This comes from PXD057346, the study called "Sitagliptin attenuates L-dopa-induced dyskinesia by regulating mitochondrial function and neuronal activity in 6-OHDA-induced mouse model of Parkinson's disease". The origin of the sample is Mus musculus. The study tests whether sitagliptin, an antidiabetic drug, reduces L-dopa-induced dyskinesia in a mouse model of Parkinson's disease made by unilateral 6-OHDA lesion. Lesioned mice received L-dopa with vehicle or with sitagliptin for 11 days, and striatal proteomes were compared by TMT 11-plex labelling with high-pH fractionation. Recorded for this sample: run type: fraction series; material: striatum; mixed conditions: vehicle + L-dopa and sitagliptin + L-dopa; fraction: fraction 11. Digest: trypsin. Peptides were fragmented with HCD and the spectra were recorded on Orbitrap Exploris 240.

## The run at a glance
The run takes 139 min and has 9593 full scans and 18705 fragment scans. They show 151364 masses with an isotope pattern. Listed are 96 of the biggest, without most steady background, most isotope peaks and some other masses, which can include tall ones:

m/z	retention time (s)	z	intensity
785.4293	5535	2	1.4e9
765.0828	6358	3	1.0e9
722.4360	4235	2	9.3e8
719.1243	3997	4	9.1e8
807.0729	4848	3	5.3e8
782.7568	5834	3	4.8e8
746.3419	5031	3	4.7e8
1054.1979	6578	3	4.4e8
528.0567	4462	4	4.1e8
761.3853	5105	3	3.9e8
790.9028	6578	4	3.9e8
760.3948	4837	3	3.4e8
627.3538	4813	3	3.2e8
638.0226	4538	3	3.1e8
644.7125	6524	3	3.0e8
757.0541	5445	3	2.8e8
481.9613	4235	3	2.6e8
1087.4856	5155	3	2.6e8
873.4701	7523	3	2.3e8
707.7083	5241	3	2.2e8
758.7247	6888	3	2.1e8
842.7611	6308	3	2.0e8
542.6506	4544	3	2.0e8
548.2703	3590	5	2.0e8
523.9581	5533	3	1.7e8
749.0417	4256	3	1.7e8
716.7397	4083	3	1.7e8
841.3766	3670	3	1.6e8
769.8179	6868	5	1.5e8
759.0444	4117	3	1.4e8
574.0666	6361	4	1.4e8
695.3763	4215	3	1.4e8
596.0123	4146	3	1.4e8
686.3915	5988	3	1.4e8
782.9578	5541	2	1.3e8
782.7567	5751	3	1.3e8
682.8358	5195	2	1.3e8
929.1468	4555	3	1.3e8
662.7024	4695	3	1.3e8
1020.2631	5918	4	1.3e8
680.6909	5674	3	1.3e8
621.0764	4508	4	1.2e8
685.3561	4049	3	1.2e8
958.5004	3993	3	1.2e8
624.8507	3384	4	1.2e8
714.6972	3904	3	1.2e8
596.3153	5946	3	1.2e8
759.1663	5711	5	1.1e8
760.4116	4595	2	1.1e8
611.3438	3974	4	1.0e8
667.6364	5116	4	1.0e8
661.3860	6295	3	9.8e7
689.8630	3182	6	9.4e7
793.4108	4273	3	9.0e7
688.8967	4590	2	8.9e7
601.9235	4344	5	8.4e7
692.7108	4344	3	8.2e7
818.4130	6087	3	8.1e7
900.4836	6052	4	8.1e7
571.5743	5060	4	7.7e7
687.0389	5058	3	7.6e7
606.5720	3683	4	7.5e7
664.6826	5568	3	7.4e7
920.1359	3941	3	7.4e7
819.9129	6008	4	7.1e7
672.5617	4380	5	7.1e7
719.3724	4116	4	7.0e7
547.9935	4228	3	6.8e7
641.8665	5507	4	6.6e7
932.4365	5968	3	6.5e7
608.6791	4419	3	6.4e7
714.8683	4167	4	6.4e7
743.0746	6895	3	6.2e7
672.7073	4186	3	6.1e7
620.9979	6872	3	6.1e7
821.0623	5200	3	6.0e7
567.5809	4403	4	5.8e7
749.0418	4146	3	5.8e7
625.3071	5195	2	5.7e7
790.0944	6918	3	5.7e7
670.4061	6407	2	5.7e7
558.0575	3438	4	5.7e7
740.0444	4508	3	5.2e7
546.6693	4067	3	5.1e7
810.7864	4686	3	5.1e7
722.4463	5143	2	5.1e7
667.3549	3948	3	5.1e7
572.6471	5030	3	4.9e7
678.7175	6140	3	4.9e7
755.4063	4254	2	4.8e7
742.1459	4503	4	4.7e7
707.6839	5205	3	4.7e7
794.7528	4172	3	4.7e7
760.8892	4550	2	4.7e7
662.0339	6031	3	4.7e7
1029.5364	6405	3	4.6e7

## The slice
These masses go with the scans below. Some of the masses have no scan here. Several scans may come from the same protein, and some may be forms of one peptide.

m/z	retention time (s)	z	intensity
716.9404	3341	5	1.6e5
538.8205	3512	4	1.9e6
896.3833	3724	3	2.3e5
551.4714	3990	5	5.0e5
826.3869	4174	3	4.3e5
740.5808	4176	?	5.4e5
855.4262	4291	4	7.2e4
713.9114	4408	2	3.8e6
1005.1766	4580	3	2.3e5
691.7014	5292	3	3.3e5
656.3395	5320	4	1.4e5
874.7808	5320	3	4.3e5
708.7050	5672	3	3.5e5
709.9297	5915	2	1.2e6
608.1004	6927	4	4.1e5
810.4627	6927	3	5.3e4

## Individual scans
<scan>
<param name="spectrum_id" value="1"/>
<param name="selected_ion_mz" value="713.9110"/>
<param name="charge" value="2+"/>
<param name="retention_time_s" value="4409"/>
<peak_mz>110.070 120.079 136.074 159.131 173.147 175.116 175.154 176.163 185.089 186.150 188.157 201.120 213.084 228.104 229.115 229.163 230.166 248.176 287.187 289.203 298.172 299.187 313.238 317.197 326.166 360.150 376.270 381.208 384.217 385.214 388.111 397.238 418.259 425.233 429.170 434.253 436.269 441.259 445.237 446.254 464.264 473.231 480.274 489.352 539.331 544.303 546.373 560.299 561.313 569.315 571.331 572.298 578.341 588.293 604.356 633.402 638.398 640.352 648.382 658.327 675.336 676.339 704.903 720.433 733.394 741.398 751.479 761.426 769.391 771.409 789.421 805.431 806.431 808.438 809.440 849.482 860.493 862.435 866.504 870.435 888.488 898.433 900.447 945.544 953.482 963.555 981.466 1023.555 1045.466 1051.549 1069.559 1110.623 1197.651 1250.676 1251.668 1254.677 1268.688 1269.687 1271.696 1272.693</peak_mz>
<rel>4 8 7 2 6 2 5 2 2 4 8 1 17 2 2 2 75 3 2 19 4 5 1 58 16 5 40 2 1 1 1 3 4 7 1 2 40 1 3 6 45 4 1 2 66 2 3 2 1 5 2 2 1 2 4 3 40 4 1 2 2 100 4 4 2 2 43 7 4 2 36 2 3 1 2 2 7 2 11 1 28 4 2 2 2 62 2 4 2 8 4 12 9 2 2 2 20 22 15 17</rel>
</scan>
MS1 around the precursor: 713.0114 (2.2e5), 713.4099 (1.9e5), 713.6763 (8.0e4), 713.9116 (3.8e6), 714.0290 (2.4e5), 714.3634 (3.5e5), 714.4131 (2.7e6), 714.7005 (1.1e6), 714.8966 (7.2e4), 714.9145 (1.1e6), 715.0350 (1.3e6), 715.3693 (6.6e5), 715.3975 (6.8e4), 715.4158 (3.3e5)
Interpreted peaks: 120.079 imm F; 136.074 imm Y; 185.089 int. PD-28; 201.120 int. DI-28; 213.084 int. PD; 229.115 int. DI; 230.166 cleaved tag; 289.203 a1; 317.197 b1; 326.166 int. PDI; 360.150 int. FPD; 376.270 y1; 425.233 int. PDIV; 436.269 a2; 446.254 b2-18; 464.264 b2; 473.231 int. FPDI; 539.331 y2; 561.313 b3; 588.293 int. PDIVY; 638.398 y3; 658.327 b4-18; 676.339 b4; 704.903 p-18^2; 751.479 y4; 761.426 a5; 771.409 b5-18; 789.421 b5; 849.482 y5-17; 860.493 a6; 866.504 y5; 888.488 b6; 945.544 y6-18; 963.555 y6; 1023.555 a7; 1051.549 b7; 1110.623 y7
Possible sequences:
  (tmt)-SFPDIVYK(tmt) - 99%
From: Dihydropyrimidinase-related protein 5 (Dpysl5, Q9EQF6)
Likely interfering peptide: (tmt)-NVQAEEM(ox)VEFSSGLK(tmt) (3+), giving 489.352 y2; 546.373 y3; 571.331 b3; 633.402 y4; 720.433 y5; 900.447 b6

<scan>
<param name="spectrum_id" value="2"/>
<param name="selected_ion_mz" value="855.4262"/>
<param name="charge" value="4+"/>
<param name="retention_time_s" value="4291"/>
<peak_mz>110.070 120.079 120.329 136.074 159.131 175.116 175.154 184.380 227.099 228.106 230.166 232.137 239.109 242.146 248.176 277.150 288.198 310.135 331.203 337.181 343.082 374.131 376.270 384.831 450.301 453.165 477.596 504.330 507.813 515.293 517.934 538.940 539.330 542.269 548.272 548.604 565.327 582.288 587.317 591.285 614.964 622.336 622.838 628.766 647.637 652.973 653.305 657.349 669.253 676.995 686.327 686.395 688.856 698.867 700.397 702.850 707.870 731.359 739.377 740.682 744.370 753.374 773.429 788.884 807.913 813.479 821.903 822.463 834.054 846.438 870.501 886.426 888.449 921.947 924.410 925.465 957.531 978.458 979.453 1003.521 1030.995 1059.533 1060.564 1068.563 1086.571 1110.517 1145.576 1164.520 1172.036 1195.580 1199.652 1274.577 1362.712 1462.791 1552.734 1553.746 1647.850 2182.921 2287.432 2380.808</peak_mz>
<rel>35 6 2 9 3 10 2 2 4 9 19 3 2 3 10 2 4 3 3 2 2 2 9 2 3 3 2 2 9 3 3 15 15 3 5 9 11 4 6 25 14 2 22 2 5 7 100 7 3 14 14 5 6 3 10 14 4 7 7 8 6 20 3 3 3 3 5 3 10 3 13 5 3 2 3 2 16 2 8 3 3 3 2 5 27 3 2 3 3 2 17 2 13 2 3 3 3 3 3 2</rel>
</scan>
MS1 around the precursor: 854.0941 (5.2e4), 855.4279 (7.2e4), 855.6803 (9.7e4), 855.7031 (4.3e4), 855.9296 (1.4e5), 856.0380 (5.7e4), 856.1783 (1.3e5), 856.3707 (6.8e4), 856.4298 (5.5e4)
Interpreted peaks: 110.070 imm H; 136.074 imm Y; 175.116 y1; 230.166 cleaved tag; 232.137 y2; 239.109 int. TH; 242.146 int. IQ; 277.150 int. YI; 331.203 y3; 450.301 b5^2; 453.165 int. HEAD; 507.813 b6^2; 548.272 b11^3; 548.604 b11^3 M+1; 565.327 b7^2; 587.317 y5; 591.285 b12^3; 614.964 b13^3; 622.838 b8^2; 653.305 b14^3; 686.327 b15^3; 700.397 y6; 702.850 b9^2; 740.682 b16^3; 744.370 b10-18^2; 753.374 b10^2; 813.479 y7; 821.903 b11^2; 870.501 y8; 886.426 b12^2; 921.947 b13^2; 957.531 y9; 979.453 b14^2; 1068.563 y10-18; 1086.571 y10; 1110.517 b16^2; 1199.652 y11; 1362.712 y12; 1647.850 y15
Possible sequences:
  (tmt)-GGK(tmt)VVN(deam)DDC(cam)THEADVYIESGIIQQVGR - 98%
From: Dihydropyrimidinase-related protein 5 (Dpysl5, Q9EQF6)

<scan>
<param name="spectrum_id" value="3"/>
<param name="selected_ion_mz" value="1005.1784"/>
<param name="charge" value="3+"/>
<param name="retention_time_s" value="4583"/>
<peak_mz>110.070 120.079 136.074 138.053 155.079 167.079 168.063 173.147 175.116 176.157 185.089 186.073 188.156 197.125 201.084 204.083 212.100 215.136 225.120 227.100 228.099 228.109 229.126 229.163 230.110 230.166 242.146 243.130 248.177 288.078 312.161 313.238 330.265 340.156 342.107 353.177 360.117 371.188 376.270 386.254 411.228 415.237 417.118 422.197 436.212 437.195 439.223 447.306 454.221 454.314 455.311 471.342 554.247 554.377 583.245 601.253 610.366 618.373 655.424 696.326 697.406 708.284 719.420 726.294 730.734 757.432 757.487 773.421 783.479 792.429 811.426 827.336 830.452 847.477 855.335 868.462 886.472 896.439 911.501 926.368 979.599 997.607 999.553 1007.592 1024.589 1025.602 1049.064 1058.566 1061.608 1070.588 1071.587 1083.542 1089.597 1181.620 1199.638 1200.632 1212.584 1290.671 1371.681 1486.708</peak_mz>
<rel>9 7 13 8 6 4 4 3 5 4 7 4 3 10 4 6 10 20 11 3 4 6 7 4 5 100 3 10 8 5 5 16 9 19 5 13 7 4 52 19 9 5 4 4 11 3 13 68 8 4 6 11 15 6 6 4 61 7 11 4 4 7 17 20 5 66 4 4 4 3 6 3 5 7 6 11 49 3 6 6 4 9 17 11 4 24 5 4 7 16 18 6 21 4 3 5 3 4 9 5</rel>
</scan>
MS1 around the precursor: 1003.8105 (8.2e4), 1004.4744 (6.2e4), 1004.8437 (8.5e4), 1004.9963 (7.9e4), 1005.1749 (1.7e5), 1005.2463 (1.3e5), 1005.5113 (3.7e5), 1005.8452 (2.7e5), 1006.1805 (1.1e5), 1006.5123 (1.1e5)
Interpreted peaks: 120.079 imm F; 136.074 imm Y; 155.079 int. PG; 201.084 int. EA; 212.100 int. PGG; 215.136 a2; 225.120 b2-18; 230.110 int. QT; 230.166 cleaved tag; 242.146 int. LQ; 243.130 b2; 288.078 int. DGD; 340.156 int. PGGQ; 353.177 b3-18; 371.188 b3; 376.270 y1; 417.118 int. DGDE; 439.223 int. PGGQV; 447.306 y2; 454.221 b4-18; 455.311 int. K(tmt)P; 471.342 int. LK(tmt); 554.247 int. PGGQVD; 601.253 b5-18; 610.366 y3; 618.373 int. M(ox)LK(tmt); 719.420 int. TM(ox)LK(tmt); 757.432 y4; 868.462 y5-18; 886.472 y5; 999.553 y6; 1025.602 b7-64; 1061.608 a7; 1070.588 y7; 1071.587 b7-18; 1089.597 b7; 1181.620 y8-18; 1199.638 y8; 1371.681 y10; 1486.708 y11
Possible sequences:
  ELQTM(ox)LK(tmt)PGGQVDGDEALEFYAK(tmt) - 99%
From: Inositol 1,4,5-trisphosphate-gated calcium channel ITPR1 (Itpr1, P11881)

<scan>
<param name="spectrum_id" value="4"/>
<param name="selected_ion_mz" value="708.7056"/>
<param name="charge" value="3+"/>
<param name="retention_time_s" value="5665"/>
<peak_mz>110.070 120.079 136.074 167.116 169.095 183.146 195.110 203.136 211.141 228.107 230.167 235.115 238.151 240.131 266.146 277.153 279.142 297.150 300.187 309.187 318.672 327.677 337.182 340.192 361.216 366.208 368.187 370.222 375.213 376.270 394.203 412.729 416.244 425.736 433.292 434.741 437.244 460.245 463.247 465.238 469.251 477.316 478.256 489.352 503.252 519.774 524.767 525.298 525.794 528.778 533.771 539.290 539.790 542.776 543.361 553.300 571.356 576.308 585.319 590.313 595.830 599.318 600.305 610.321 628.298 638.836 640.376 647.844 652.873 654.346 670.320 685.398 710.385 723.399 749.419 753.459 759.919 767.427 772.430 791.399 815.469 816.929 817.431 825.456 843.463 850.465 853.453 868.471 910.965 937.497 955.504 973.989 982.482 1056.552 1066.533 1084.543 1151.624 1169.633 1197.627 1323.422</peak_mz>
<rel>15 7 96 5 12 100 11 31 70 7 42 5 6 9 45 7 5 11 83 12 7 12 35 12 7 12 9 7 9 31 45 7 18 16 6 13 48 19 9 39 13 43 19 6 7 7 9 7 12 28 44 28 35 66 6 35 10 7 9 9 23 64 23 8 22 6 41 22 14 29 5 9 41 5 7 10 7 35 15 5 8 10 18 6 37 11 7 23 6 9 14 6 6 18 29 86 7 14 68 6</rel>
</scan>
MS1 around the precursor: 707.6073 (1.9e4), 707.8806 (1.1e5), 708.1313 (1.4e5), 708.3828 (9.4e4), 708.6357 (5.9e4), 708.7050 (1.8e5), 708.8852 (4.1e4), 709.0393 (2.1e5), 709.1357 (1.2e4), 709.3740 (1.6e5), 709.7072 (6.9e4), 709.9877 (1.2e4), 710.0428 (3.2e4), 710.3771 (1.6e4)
Interpreted peaks: 110.070 imm H; 136.074 imm Y; 167.116 int. PP-28; 169.095 int. PA; 183.146 int. LP-28; 195.110 int. PP; 203.136 y2; 211.141 int. LP; 230.167 cleaved tag; 240.131 int. PAA; 266.146 int. PPA; 277.153 b2^2; 297.150 int. PAAG; 300.187 y3; 318.672 b3-18^2; 327.677 b3^2; 337.182 int. PPAA; 368.187 int. PAAGA; 375.213 b4-18^2; 394.203 int. PPAAG; 416.244 b1; 425.736 b5-18^2; 434.741 b5^2; 463.247 y4; 465.238 int. PPAAGA; 469.251 b6-18^2; 478.256 b6^2; 533.771 b7-18^2; 542.776 b7^2; 553.300 b2; 590.313 b8-18^2; 599.318 b8^2; 638.836 b9-18^2; 647.844 b9^2; 654.346 b3; 749.419 b4-18; 767.427 b4; 850.465 b5-18; 868.471 b5; 937.497 b6-18; 955.504 b6; 1056.552 a7; 1066.533 b7-18; 1084.543 b7; 1169.633 a8; 1197.627 b8
Possible sequences:
  (tmt)-WHTLTSELPPAAGAYPLA - 99%
From: Double C2-like domain-containing protein alpha (Doc2a, Q7TNF0)

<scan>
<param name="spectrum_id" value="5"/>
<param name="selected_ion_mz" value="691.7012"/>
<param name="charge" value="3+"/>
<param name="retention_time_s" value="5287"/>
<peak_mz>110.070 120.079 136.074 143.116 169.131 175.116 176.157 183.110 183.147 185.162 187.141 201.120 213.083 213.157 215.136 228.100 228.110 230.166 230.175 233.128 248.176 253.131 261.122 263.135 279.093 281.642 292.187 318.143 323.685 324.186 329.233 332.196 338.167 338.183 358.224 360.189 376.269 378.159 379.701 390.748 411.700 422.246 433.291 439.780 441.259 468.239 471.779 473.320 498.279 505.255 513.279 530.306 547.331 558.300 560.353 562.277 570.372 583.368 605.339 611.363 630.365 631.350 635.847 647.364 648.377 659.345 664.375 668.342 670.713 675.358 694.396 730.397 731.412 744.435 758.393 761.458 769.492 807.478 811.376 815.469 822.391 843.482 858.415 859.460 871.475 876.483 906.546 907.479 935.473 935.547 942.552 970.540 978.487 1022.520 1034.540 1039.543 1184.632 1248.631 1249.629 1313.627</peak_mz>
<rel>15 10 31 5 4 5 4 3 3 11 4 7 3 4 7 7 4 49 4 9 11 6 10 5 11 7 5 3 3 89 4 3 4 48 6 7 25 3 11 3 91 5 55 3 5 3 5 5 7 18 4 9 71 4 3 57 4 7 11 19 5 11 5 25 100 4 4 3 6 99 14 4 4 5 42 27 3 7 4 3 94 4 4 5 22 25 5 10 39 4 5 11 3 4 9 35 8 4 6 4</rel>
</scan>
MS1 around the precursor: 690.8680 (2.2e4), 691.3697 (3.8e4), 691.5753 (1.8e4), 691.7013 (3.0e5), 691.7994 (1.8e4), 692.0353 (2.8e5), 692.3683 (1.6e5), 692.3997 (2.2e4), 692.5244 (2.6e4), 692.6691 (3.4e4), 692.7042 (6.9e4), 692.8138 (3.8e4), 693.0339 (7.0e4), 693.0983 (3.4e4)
Interpreted peaks: 136.074 imm Y; 185.162 int. LV-28; 187.141 int. IT-28; 213.157 int. LV; 215.136 int. IT; 230.166 cleaved tag; 233.128 int. IM(ox)-28; 261.122 int. IM(ox); 263.135 int. VY; 279.093 int. YD; 318.143 int. M(ox)GI; 358.224 b2; 360.189 int. M(ox)LV; 376.269 y1; 378.159 int. VYD; 433.291 y2; 441.259 b3-64; 498.279 b4-64; 505.255 b3; 530.306 y3-17; 547.331 y3; 562.277 b4; 611.363 b5-64; 630.365 y4-18; 631.350 y4-17; 647.364 a5; 648.377 y4; 675.358 b5; 744.435 y5-17; 758.393 b6-64; 761.458 y5; 822.391 b6; 859.460 y6-17; 871.475 b7-64; 876.483 y6; 907.479 a7; 935.473 b7; 970.540 b8-64; 1022.520 y7-17; 1034.540 b8; 1039.543 y7; 1248.631 b10-64; 1249.629 b10-64 M+1
Possible sequences:
  (tmt)-GAM(ox)GIM(ox)LVYDITNGK(tmt) - 99%
From: Ras-related protein Rab-10 (Rab10, P61027)

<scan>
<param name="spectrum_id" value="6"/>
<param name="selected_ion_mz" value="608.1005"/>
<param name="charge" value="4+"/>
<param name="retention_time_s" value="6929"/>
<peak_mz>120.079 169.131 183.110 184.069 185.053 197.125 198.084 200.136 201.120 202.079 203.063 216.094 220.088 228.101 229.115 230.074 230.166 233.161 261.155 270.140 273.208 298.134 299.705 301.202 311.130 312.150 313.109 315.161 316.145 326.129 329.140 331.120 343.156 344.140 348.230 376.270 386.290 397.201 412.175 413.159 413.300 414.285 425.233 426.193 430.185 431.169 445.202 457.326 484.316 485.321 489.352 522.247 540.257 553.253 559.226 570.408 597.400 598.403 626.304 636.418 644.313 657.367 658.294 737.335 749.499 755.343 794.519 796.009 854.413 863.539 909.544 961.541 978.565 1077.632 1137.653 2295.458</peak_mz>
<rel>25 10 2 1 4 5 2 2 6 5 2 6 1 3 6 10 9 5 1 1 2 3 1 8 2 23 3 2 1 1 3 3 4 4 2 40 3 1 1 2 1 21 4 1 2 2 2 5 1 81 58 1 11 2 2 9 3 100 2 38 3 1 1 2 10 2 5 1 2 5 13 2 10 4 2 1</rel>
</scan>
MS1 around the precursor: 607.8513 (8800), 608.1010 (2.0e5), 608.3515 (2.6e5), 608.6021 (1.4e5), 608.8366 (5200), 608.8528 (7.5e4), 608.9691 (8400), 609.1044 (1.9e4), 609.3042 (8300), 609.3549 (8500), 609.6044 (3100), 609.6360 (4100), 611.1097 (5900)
Interpreted peaks: 120.079 imm F; 169.131 int. PV-28; 185.053 int. DS-18; 197.125 int. PV; 198.084 int. SQ-18; 201.120 int. DL-28; 202.079 int. N(deam)N-28; 203.063 int. DS; 216.094 int. SQ; 229.115 int. DL; 230.074 int. N(deam)N; 230.166 cleaved tag; 233.161 int. LF-28; 261.155 int. LF; 273.208 a1; 298.134 int. LDS-18; 301.202 b1; 312.150 int. PVD; 313.109 int. DSQ-18; 315.161 int. SQV; 316.145 int. LDS; 329.140 int. VN(deam)N; 331.120 int. DSQ; 343.156 int. QVN(deam); 344.140 int. DLD; 376.270 y1; 386.290 a2; 414.285 b2; 425.233 int. IPVD; 430.185 int. DSQV; 431.169 int. DLDS; 457.326 a3; 485.321 b3; 489.352 y2; 540.257 int. PVDLD; 570.408 a4; 598.403 b4; 636.418 y3; 749.499 y4; 794.519 b6; 863.539 y5; 909.544 b7; 961.541 y6-17; 978.565 y6; 1077.632 y7; 1137.653 b9
Possible sequences:
  (tmt)-AIAIPVDLDSQVN(deam)NLFLK(tmt) - 85%
From: Inositol 1,4,5-trisphosphate-gated calcium channel ITPR1 (Itpr1, P11881)

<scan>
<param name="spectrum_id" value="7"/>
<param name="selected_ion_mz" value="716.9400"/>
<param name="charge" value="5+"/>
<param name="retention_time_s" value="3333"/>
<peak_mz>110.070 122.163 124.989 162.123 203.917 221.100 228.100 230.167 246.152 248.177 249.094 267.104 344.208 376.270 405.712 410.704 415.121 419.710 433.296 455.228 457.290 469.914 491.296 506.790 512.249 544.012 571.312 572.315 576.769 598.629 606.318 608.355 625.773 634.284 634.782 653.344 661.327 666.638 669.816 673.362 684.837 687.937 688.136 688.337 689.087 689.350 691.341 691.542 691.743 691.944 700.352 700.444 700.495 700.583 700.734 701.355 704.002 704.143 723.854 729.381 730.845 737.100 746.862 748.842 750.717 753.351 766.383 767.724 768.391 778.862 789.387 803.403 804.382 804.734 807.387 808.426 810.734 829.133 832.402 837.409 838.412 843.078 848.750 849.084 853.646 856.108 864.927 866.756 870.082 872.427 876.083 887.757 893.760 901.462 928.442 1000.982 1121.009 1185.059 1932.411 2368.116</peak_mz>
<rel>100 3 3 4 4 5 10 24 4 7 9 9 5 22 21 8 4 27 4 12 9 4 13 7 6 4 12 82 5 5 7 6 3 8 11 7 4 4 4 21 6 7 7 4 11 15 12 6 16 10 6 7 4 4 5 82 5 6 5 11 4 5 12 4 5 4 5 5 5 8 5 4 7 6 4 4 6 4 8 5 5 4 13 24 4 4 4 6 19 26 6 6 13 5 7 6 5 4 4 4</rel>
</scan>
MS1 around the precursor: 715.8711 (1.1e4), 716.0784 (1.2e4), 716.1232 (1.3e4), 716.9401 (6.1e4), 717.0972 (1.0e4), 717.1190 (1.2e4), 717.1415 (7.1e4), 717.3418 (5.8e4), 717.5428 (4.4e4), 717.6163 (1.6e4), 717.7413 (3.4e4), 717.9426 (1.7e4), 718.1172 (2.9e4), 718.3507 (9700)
Interpreted peaks: 110.070 imm H; 230.167 cleaved tag; 246.152 y2^2; 249.094 int. EH-18; 267.104 int. EH; 344.208 b1; 376.270 y1; 410.704 b5-18^2; 419.710 b5^2; 455.228 b6^2; 457.290 b2; 491.296 y2; 512.249 b7^2; 572.315 b3; 576.769 b8^2; 606.318 y3; 625.773 b9-17^2; 634.284 b9^2; 634.782 b9^2 M+1; 673.362 a4; 689.350 int. GNK(tmt)C(cam); 701.355 b4; 704.143 p-64^5; 746.862 y9-64^2; 753.351 y4; 778.862 y9^2; 804.382 y5-64; 838.412 b5
Possible sequences:
  (tmt)-NIDEHANEDVERM(ox)LLGNK(tmt)C(cam)DM(ox)DDK(tmt) - 85%
  (tmt)-NIDEHANEDMERMLLGNK(tmt)C(cam)DMDDK(tmt) - 15%
From: Ras-related protein Rab-10 (Rab10, P61027)

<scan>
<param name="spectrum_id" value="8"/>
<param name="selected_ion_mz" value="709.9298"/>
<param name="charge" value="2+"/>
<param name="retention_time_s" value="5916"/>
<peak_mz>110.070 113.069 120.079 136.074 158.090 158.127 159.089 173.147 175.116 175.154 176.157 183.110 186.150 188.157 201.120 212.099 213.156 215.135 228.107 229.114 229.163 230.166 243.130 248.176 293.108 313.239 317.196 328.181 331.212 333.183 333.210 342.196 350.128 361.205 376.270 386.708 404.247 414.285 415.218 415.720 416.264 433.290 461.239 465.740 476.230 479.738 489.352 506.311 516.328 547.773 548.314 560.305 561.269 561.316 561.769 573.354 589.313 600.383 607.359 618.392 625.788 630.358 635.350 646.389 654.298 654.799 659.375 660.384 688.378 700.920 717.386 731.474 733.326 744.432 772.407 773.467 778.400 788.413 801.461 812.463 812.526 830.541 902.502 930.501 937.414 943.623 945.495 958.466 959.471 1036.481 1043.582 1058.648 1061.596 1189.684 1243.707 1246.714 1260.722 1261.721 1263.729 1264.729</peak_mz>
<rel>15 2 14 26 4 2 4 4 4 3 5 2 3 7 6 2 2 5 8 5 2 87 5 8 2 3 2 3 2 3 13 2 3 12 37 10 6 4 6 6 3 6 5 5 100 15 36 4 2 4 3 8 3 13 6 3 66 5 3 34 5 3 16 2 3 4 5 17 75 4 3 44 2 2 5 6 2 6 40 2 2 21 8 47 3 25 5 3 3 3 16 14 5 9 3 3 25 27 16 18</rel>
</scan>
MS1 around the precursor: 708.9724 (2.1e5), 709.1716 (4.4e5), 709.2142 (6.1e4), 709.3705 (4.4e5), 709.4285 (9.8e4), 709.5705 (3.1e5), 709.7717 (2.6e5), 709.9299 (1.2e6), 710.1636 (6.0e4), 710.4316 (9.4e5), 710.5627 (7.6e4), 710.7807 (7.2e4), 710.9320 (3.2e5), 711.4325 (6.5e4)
Interpreted peaks: 201.120 int. DL-28; 213.156 int. LV; 215.135 int. LE-28; 229.114 int. DL; 230.166 cleaved tag; 243.130 int. LE; 328.181 int. DLV; 333.210 a1; 342.196 int. VLE; 361.205 b1; 376.270 y1; 476.230 b2; 489.352 y2; 561.316 a3; 589.313 b3; 600.383 y3-18; 618.392 y3; 660.384 a4; 688.378 b4; 700.920 p-18^2; 731.474 y4; 773.467 a5; 801.461 b5; 812.526 y5-18; 830.541 y5; 902.502 a6; 930.501 b6; 943.623 y6; 1043.582 b7; 1058.648 y7
Possible sequences:
  (tmt)-MDLVLELK(tmt) - 99%
From: Inositol 1,4,5-trisphosphate-gated calcium channel ITPR1 (Itpr1, P11881)

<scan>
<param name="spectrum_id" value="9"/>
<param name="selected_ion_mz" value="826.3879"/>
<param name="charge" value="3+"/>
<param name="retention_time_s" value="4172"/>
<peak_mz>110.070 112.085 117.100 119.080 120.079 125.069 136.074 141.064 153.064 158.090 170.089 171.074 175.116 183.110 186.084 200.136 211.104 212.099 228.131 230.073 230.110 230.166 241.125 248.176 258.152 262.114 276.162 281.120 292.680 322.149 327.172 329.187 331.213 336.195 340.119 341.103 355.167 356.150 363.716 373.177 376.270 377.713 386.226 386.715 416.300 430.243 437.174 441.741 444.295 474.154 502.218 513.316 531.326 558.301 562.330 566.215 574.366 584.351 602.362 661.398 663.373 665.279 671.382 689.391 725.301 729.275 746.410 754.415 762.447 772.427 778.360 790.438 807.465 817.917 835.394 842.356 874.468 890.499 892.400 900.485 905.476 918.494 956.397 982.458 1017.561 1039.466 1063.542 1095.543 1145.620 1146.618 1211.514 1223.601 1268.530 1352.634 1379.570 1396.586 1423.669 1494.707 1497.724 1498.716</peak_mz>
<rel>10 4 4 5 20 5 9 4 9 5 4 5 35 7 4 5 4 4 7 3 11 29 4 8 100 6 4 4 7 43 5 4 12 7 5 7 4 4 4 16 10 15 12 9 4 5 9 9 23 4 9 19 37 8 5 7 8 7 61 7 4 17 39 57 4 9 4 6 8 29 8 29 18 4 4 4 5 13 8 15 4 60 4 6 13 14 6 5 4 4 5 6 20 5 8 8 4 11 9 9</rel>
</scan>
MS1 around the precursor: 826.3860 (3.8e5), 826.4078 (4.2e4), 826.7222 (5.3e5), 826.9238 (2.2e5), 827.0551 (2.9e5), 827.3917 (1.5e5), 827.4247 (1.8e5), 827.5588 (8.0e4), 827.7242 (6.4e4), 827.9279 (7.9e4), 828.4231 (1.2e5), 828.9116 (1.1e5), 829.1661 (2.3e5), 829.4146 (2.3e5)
Interpreted peaks: 112.085 imm R-17; 120.079 imm F; 136.074 imm Y; 153.064 y2-17^2; 158.090 y1-17; 175.116 y1; 186.084 int. QG; 200.136 int. QV-28; 212.099 int. TQ-18; 228.131 int. QV; 230.073 int. GGD; 230.110 int. TQ; 230.166 cleaved tag; 258.152 y2-64; 262.114 int. FN; 322.149 y2; 331.213 b1; 373.177 y3-64; 416.300 a2; 437.174 y3; 444.295 b2; 502.218 y4-64; 513.316 b3-18; 531.326 b3; 566.215 y4; 574.366 a4; 584.351 b4-18; 602.362 b4; 661.398 a5; 665.279 y5-64; 671.382 b5-18; 689.391 b5; 729.275 y5; 762.447 a6; 772.427 b6-18; 778.360 y6-64; 790.438 b6; 842.356 y6; 890.499 a7; 892.400 y7-64; 900.485 b7-18; 918.494 b7; 956.397 y7; 1017.561 b8; 1039.466 y8-64; 1145.620 b9; 1146.618 b9 M+1; 1211.514 y10-64; 1268.530 y11-64; 1396.586 y12-64
Possible sequences:
  (tmt)-TISASTQVQGGDFNLYEN(deam)M(ox)R - 99%
From: Dihydropyrimidinase-related protein 5 (Dpysl5, Q9EQF6)

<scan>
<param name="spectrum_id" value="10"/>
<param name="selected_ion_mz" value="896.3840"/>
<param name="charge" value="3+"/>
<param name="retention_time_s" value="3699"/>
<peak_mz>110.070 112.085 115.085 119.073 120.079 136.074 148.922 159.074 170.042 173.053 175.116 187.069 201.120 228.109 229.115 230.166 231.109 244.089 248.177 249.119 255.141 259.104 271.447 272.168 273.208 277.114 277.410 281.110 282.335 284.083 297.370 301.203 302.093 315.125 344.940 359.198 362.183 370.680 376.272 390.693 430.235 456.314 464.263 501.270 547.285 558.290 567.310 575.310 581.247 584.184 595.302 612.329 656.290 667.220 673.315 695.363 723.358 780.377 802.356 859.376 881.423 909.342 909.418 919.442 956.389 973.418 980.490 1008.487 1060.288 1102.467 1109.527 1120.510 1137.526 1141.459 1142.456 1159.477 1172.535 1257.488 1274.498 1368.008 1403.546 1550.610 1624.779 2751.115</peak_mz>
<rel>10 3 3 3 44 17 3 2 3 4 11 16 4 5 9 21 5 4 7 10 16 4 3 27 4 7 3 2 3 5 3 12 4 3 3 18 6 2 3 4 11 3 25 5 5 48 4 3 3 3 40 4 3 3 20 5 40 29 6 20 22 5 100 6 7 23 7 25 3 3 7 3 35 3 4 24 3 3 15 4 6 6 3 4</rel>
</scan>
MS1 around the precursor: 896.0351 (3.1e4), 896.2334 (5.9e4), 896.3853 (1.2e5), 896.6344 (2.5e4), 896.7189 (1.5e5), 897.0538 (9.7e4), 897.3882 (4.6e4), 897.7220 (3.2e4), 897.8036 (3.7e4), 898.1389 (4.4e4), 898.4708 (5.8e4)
Interpreted peaks: 112.085 imm R-17; 120.079 imm F; 136.074 imm Y; 159.074 int. AS; 173.053 int. DG; 175.116 y1; 187.069 int. GE; 201.120 int. EV-28; 229.115 int. EV; 230.166 cleaved tag; 244.089 int. EN; 249.119 int. EF-28; 255.141 y2-17; 259.104 int. EF-18; 272.168 y2; 273.208 a1; 277.114 int. EF; 284.083 int. EDG-18; 301.203 b1; 302.093 int. EDG; 315.125 int. QGE; 359.198 y3; 430.235 y4; 464.263 b2; 501.270 y5; 558.290 y6; 567.310 a3; 595.302 b3; 656.290 y7-17; 673.315 y7; 695.363 a4; 723.358 b4; 780.377 b5; 802.356 y8; 859.376 y9; 881.423 a6; 909.418 b6; 956.389 y10-17; 973.418 y10; 980.490 a7; 1008.487 b7; 1102.467 y11; 1109.527 a8; 1120.510 b8-17; 1137.526 b8; 1141.459 y12-18; 1142.456 y12-17; 1159.477 y12; 1257.488 y13-17; 1274.498 y13; 1403.546 y14; 1550.610 y15
Possible sequences:
  (tmt)-AYMQGEVEFEDGENGEDGAASPR - 99%
From: Inositol 1,4,5-trisphosphate-gated calcium channel ITPR1 (Itpr1, P11881)

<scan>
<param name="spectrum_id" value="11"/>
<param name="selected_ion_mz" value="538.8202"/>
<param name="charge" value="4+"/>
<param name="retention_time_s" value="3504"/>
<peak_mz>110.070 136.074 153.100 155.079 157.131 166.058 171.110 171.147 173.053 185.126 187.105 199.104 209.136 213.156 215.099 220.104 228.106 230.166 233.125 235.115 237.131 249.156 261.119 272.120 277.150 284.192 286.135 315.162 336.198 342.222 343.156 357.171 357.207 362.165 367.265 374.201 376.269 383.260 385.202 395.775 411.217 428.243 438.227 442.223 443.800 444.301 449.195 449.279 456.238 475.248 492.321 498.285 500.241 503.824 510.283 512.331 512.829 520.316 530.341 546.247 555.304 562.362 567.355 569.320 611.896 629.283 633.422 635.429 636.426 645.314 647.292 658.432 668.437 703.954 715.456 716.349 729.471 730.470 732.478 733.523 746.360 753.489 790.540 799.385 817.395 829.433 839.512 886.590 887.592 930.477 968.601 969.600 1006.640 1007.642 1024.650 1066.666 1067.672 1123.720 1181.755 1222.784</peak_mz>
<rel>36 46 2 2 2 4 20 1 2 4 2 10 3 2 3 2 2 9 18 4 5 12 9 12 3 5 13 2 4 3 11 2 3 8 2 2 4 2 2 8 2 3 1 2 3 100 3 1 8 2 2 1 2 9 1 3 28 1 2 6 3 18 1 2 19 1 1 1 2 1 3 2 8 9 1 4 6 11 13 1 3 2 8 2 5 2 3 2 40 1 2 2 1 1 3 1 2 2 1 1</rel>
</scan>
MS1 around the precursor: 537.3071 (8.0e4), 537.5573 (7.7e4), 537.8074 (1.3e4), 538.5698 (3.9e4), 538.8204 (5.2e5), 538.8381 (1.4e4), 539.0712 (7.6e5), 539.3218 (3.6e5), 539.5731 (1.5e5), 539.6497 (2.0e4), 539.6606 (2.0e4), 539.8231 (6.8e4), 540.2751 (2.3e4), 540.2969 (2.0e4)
Interpreted peaks: 110.070 imm H; 136.074 imm Y; 155.079 int. PG; 157.131 int. AI-28; 171.110 a2; 173.053 int. GD; 185.126 int. AI; 187.105 int. DV-28; 199.104 b2; 209.136 int. VH-28; 213.156 int. IV; 215.099 int. DV; 230.166 cleaved tag; 233.125 int. PY-28; 235.115 int. HP; 237.131 int. VH; 249.156 int. YL-28; 261.119 int. PY; 272.120 int. GDV; 277.150 int. YL; 284.192 int. VAI; 286.135 int. LGD; 336.198 int. VVH; 342.222 y5^3; 343.156 int. GDVA; 362.165 b3; 367.265 y2^2; 374.201 int. PYL; 376.269 y1; 383.260 int. VAIV; 385.202 int. LGDV; 395.775 y3^2; 444.301 y4^2; 449.195 int. YLGD; 449.279 int. IVVH; 475.248 b4; 512.331 int. PGK(tmt); 512.829 y5^2; 546.247 int. PYLGD; 562.362 y6^2; 611.896 y7^2; 629.283 b6-18; 645.314 int. PYLGDV; 647.292 b6; 668.437 y8^2; 703.954 y9^2; 733.523 y2; 746.360 b7; 753.489 y10^2; 790.540 y3; 799.385 b8-18; 817.395 b8; 839.512 y12^2; 887.592 y4; 930.477 b9; 1024.650 y5; 1123.720 y6; 1222.784 y7
Possible sequences:
  TPYLGDVAIVVHPGK(tmt)K(tmt) - 99%
From: Dihydropyrimidinase-related protein 5 (Dpysl5, Q9EQF6)

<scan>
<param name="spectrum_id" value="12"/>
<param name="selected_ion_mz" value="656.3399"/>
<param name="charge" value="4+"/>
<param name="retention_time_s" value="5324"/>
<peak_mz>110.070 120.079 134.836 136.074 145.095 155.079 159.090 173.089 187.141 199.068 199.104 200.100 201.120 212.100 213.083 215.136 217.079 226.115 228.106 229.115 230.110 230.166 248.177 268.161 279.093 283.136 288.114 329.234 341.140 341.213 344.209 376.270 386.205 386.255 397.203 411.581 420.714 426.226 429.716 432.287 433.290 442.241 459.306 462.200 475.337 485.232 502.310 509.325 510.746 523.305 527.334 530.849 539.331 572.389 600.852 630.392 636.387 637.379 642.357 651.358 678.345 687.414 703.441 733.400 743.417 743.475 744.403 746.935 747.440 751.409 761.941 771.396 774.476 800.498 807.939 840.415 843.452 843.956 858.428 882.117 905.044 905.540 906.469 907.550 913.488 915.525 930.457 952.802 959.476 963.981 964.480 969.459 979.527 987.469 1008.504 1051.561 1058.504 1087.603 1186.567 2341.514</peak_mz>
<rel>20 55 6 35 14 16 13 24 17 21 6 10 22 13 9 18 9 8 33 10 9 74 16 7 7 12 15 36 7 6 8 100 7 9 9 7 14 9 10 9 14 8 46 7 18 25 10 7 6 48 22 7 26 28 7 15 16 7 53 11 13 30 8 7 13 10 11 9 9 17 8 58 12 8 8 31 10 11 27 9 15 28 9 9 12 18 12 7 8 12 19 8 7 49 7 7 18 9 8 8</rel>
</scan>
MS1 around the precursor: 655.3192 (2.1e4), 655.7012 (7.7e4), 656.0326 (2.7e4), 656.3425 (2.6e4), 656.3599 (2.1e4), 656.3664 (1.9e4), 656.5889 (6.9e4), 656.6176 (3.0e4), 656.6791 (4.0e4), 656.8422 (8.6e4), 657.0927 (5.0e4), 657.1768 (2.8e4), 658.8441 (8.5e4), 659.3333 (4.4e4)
Interpreted peaks: 230.166 cleaved tag; 288.114 int. SEA; 329.234 b1; 376.270 y1; 459.306 y2-64; 509.325 b3-18; 523.305 y2; 527.334 b3; 572.389 y3-64; 636.387 y3; 642.357 b4; 687.414 y4-64; 733.400 y4-18; 751.409 y4; 771.396 b5; 800.498 y5-64; 840.415 b6-18; 858.428 b6; 915.525 y6-64; 959.476 a7; 969.459 b7-18; 979.527 y6; 987.469 b7; 1058.504 b8; 1087.603 y8-64; 1186.567 b9
Possible sequences:
  (tmt)-VPTDESEAQTLATADLDLM(ox)K(tmt) - 90%
From: Anion exchange protein 2 (Slc4a2, P13808)

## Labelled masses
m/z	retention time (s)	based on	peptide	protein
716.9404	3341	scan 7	(tmt)-NIDEHANEDVERM(ox)LLGNK(tmt)C(cam)DM(ox)DDK(tmt)	Rab10
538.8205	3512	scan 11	TPYLGDVAIVVHPGK(tmt)K(tmt)	Dpysl5
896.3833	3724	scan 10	(tmt)-AYMQGEVEFEDGENGEDGAASPR	Itpr1
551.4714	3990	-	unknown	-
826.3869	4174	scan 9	(tmt)-TISASTQVQGGDFNLYEN(deam)M(ox)R	Dpysl5
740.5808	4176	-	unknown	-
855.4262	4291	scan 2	(tmt)-GGK(tmt)VVN(deam)DDC(cam)THEADVYIESGIIQQVGR	Dpysl5
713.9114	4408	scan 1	(tmt)-SFPDIVYK(tmt)	Dpysl5
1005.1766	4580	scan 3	ELQTM(ox)LK(tmt)PGGQVDGDEALEFYAK(tmt)	Itpr1
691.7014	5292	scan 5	(tmt)-GAM(ox)GIM(ox)LVYDITNGK(tmt)	Rab10
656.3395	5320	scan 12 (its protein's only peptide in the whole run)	(tmt)-VPTDESEAQTLATADLDLM(ox)K(tmt)	Slc4a2 (rests on one peptide)
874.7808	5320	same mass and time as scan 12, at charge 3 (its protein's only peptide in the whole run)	(tmt)-VPTDESEAQTLATADLDLM(ox)K(tmt)	Slc4a2 (rests on one peptide)
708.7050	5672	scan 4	(tmt)-WHTLTSELPPAAGAYPLA	Doc2a
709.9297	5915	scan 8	(tmt)-MDLVLELK(tmt)	Itpr1
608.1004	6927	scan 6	(tmt)-AIAIPVDLDSQVN(deam)NLFLK(tmt)	Itpr1
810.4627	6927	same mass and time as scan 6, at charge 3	(tmt)-AIAIPVDLDSQVN(deam)NLFLK(tmt)	Itpr1

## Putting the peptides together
- Scans 1, 2, 9 and 11: 4 peptides of Dihydropyrimidinase-related protein 5 (Dpysl5, Q9EQF6). These scans cover residues 14-40, 412-431, 466-473 and 490-505 of its 564 residues.
- Scans 3, 6, 8 and 10: 4 peptides of Inositol 1,4,5-trisphosphate-gated calcium channel ITPR1 (Itpr1, P11881). These scans cover residues 1547-1564, 2081-2088, 2127-2149 and 2168-2190 of its 2749 residues.
- Scans 5 and 7: 2 peptides of Ras-related protein Rab-10 (Rab10, P61027). These scans cover residues 81-95 and 106-129 of its 200 residues.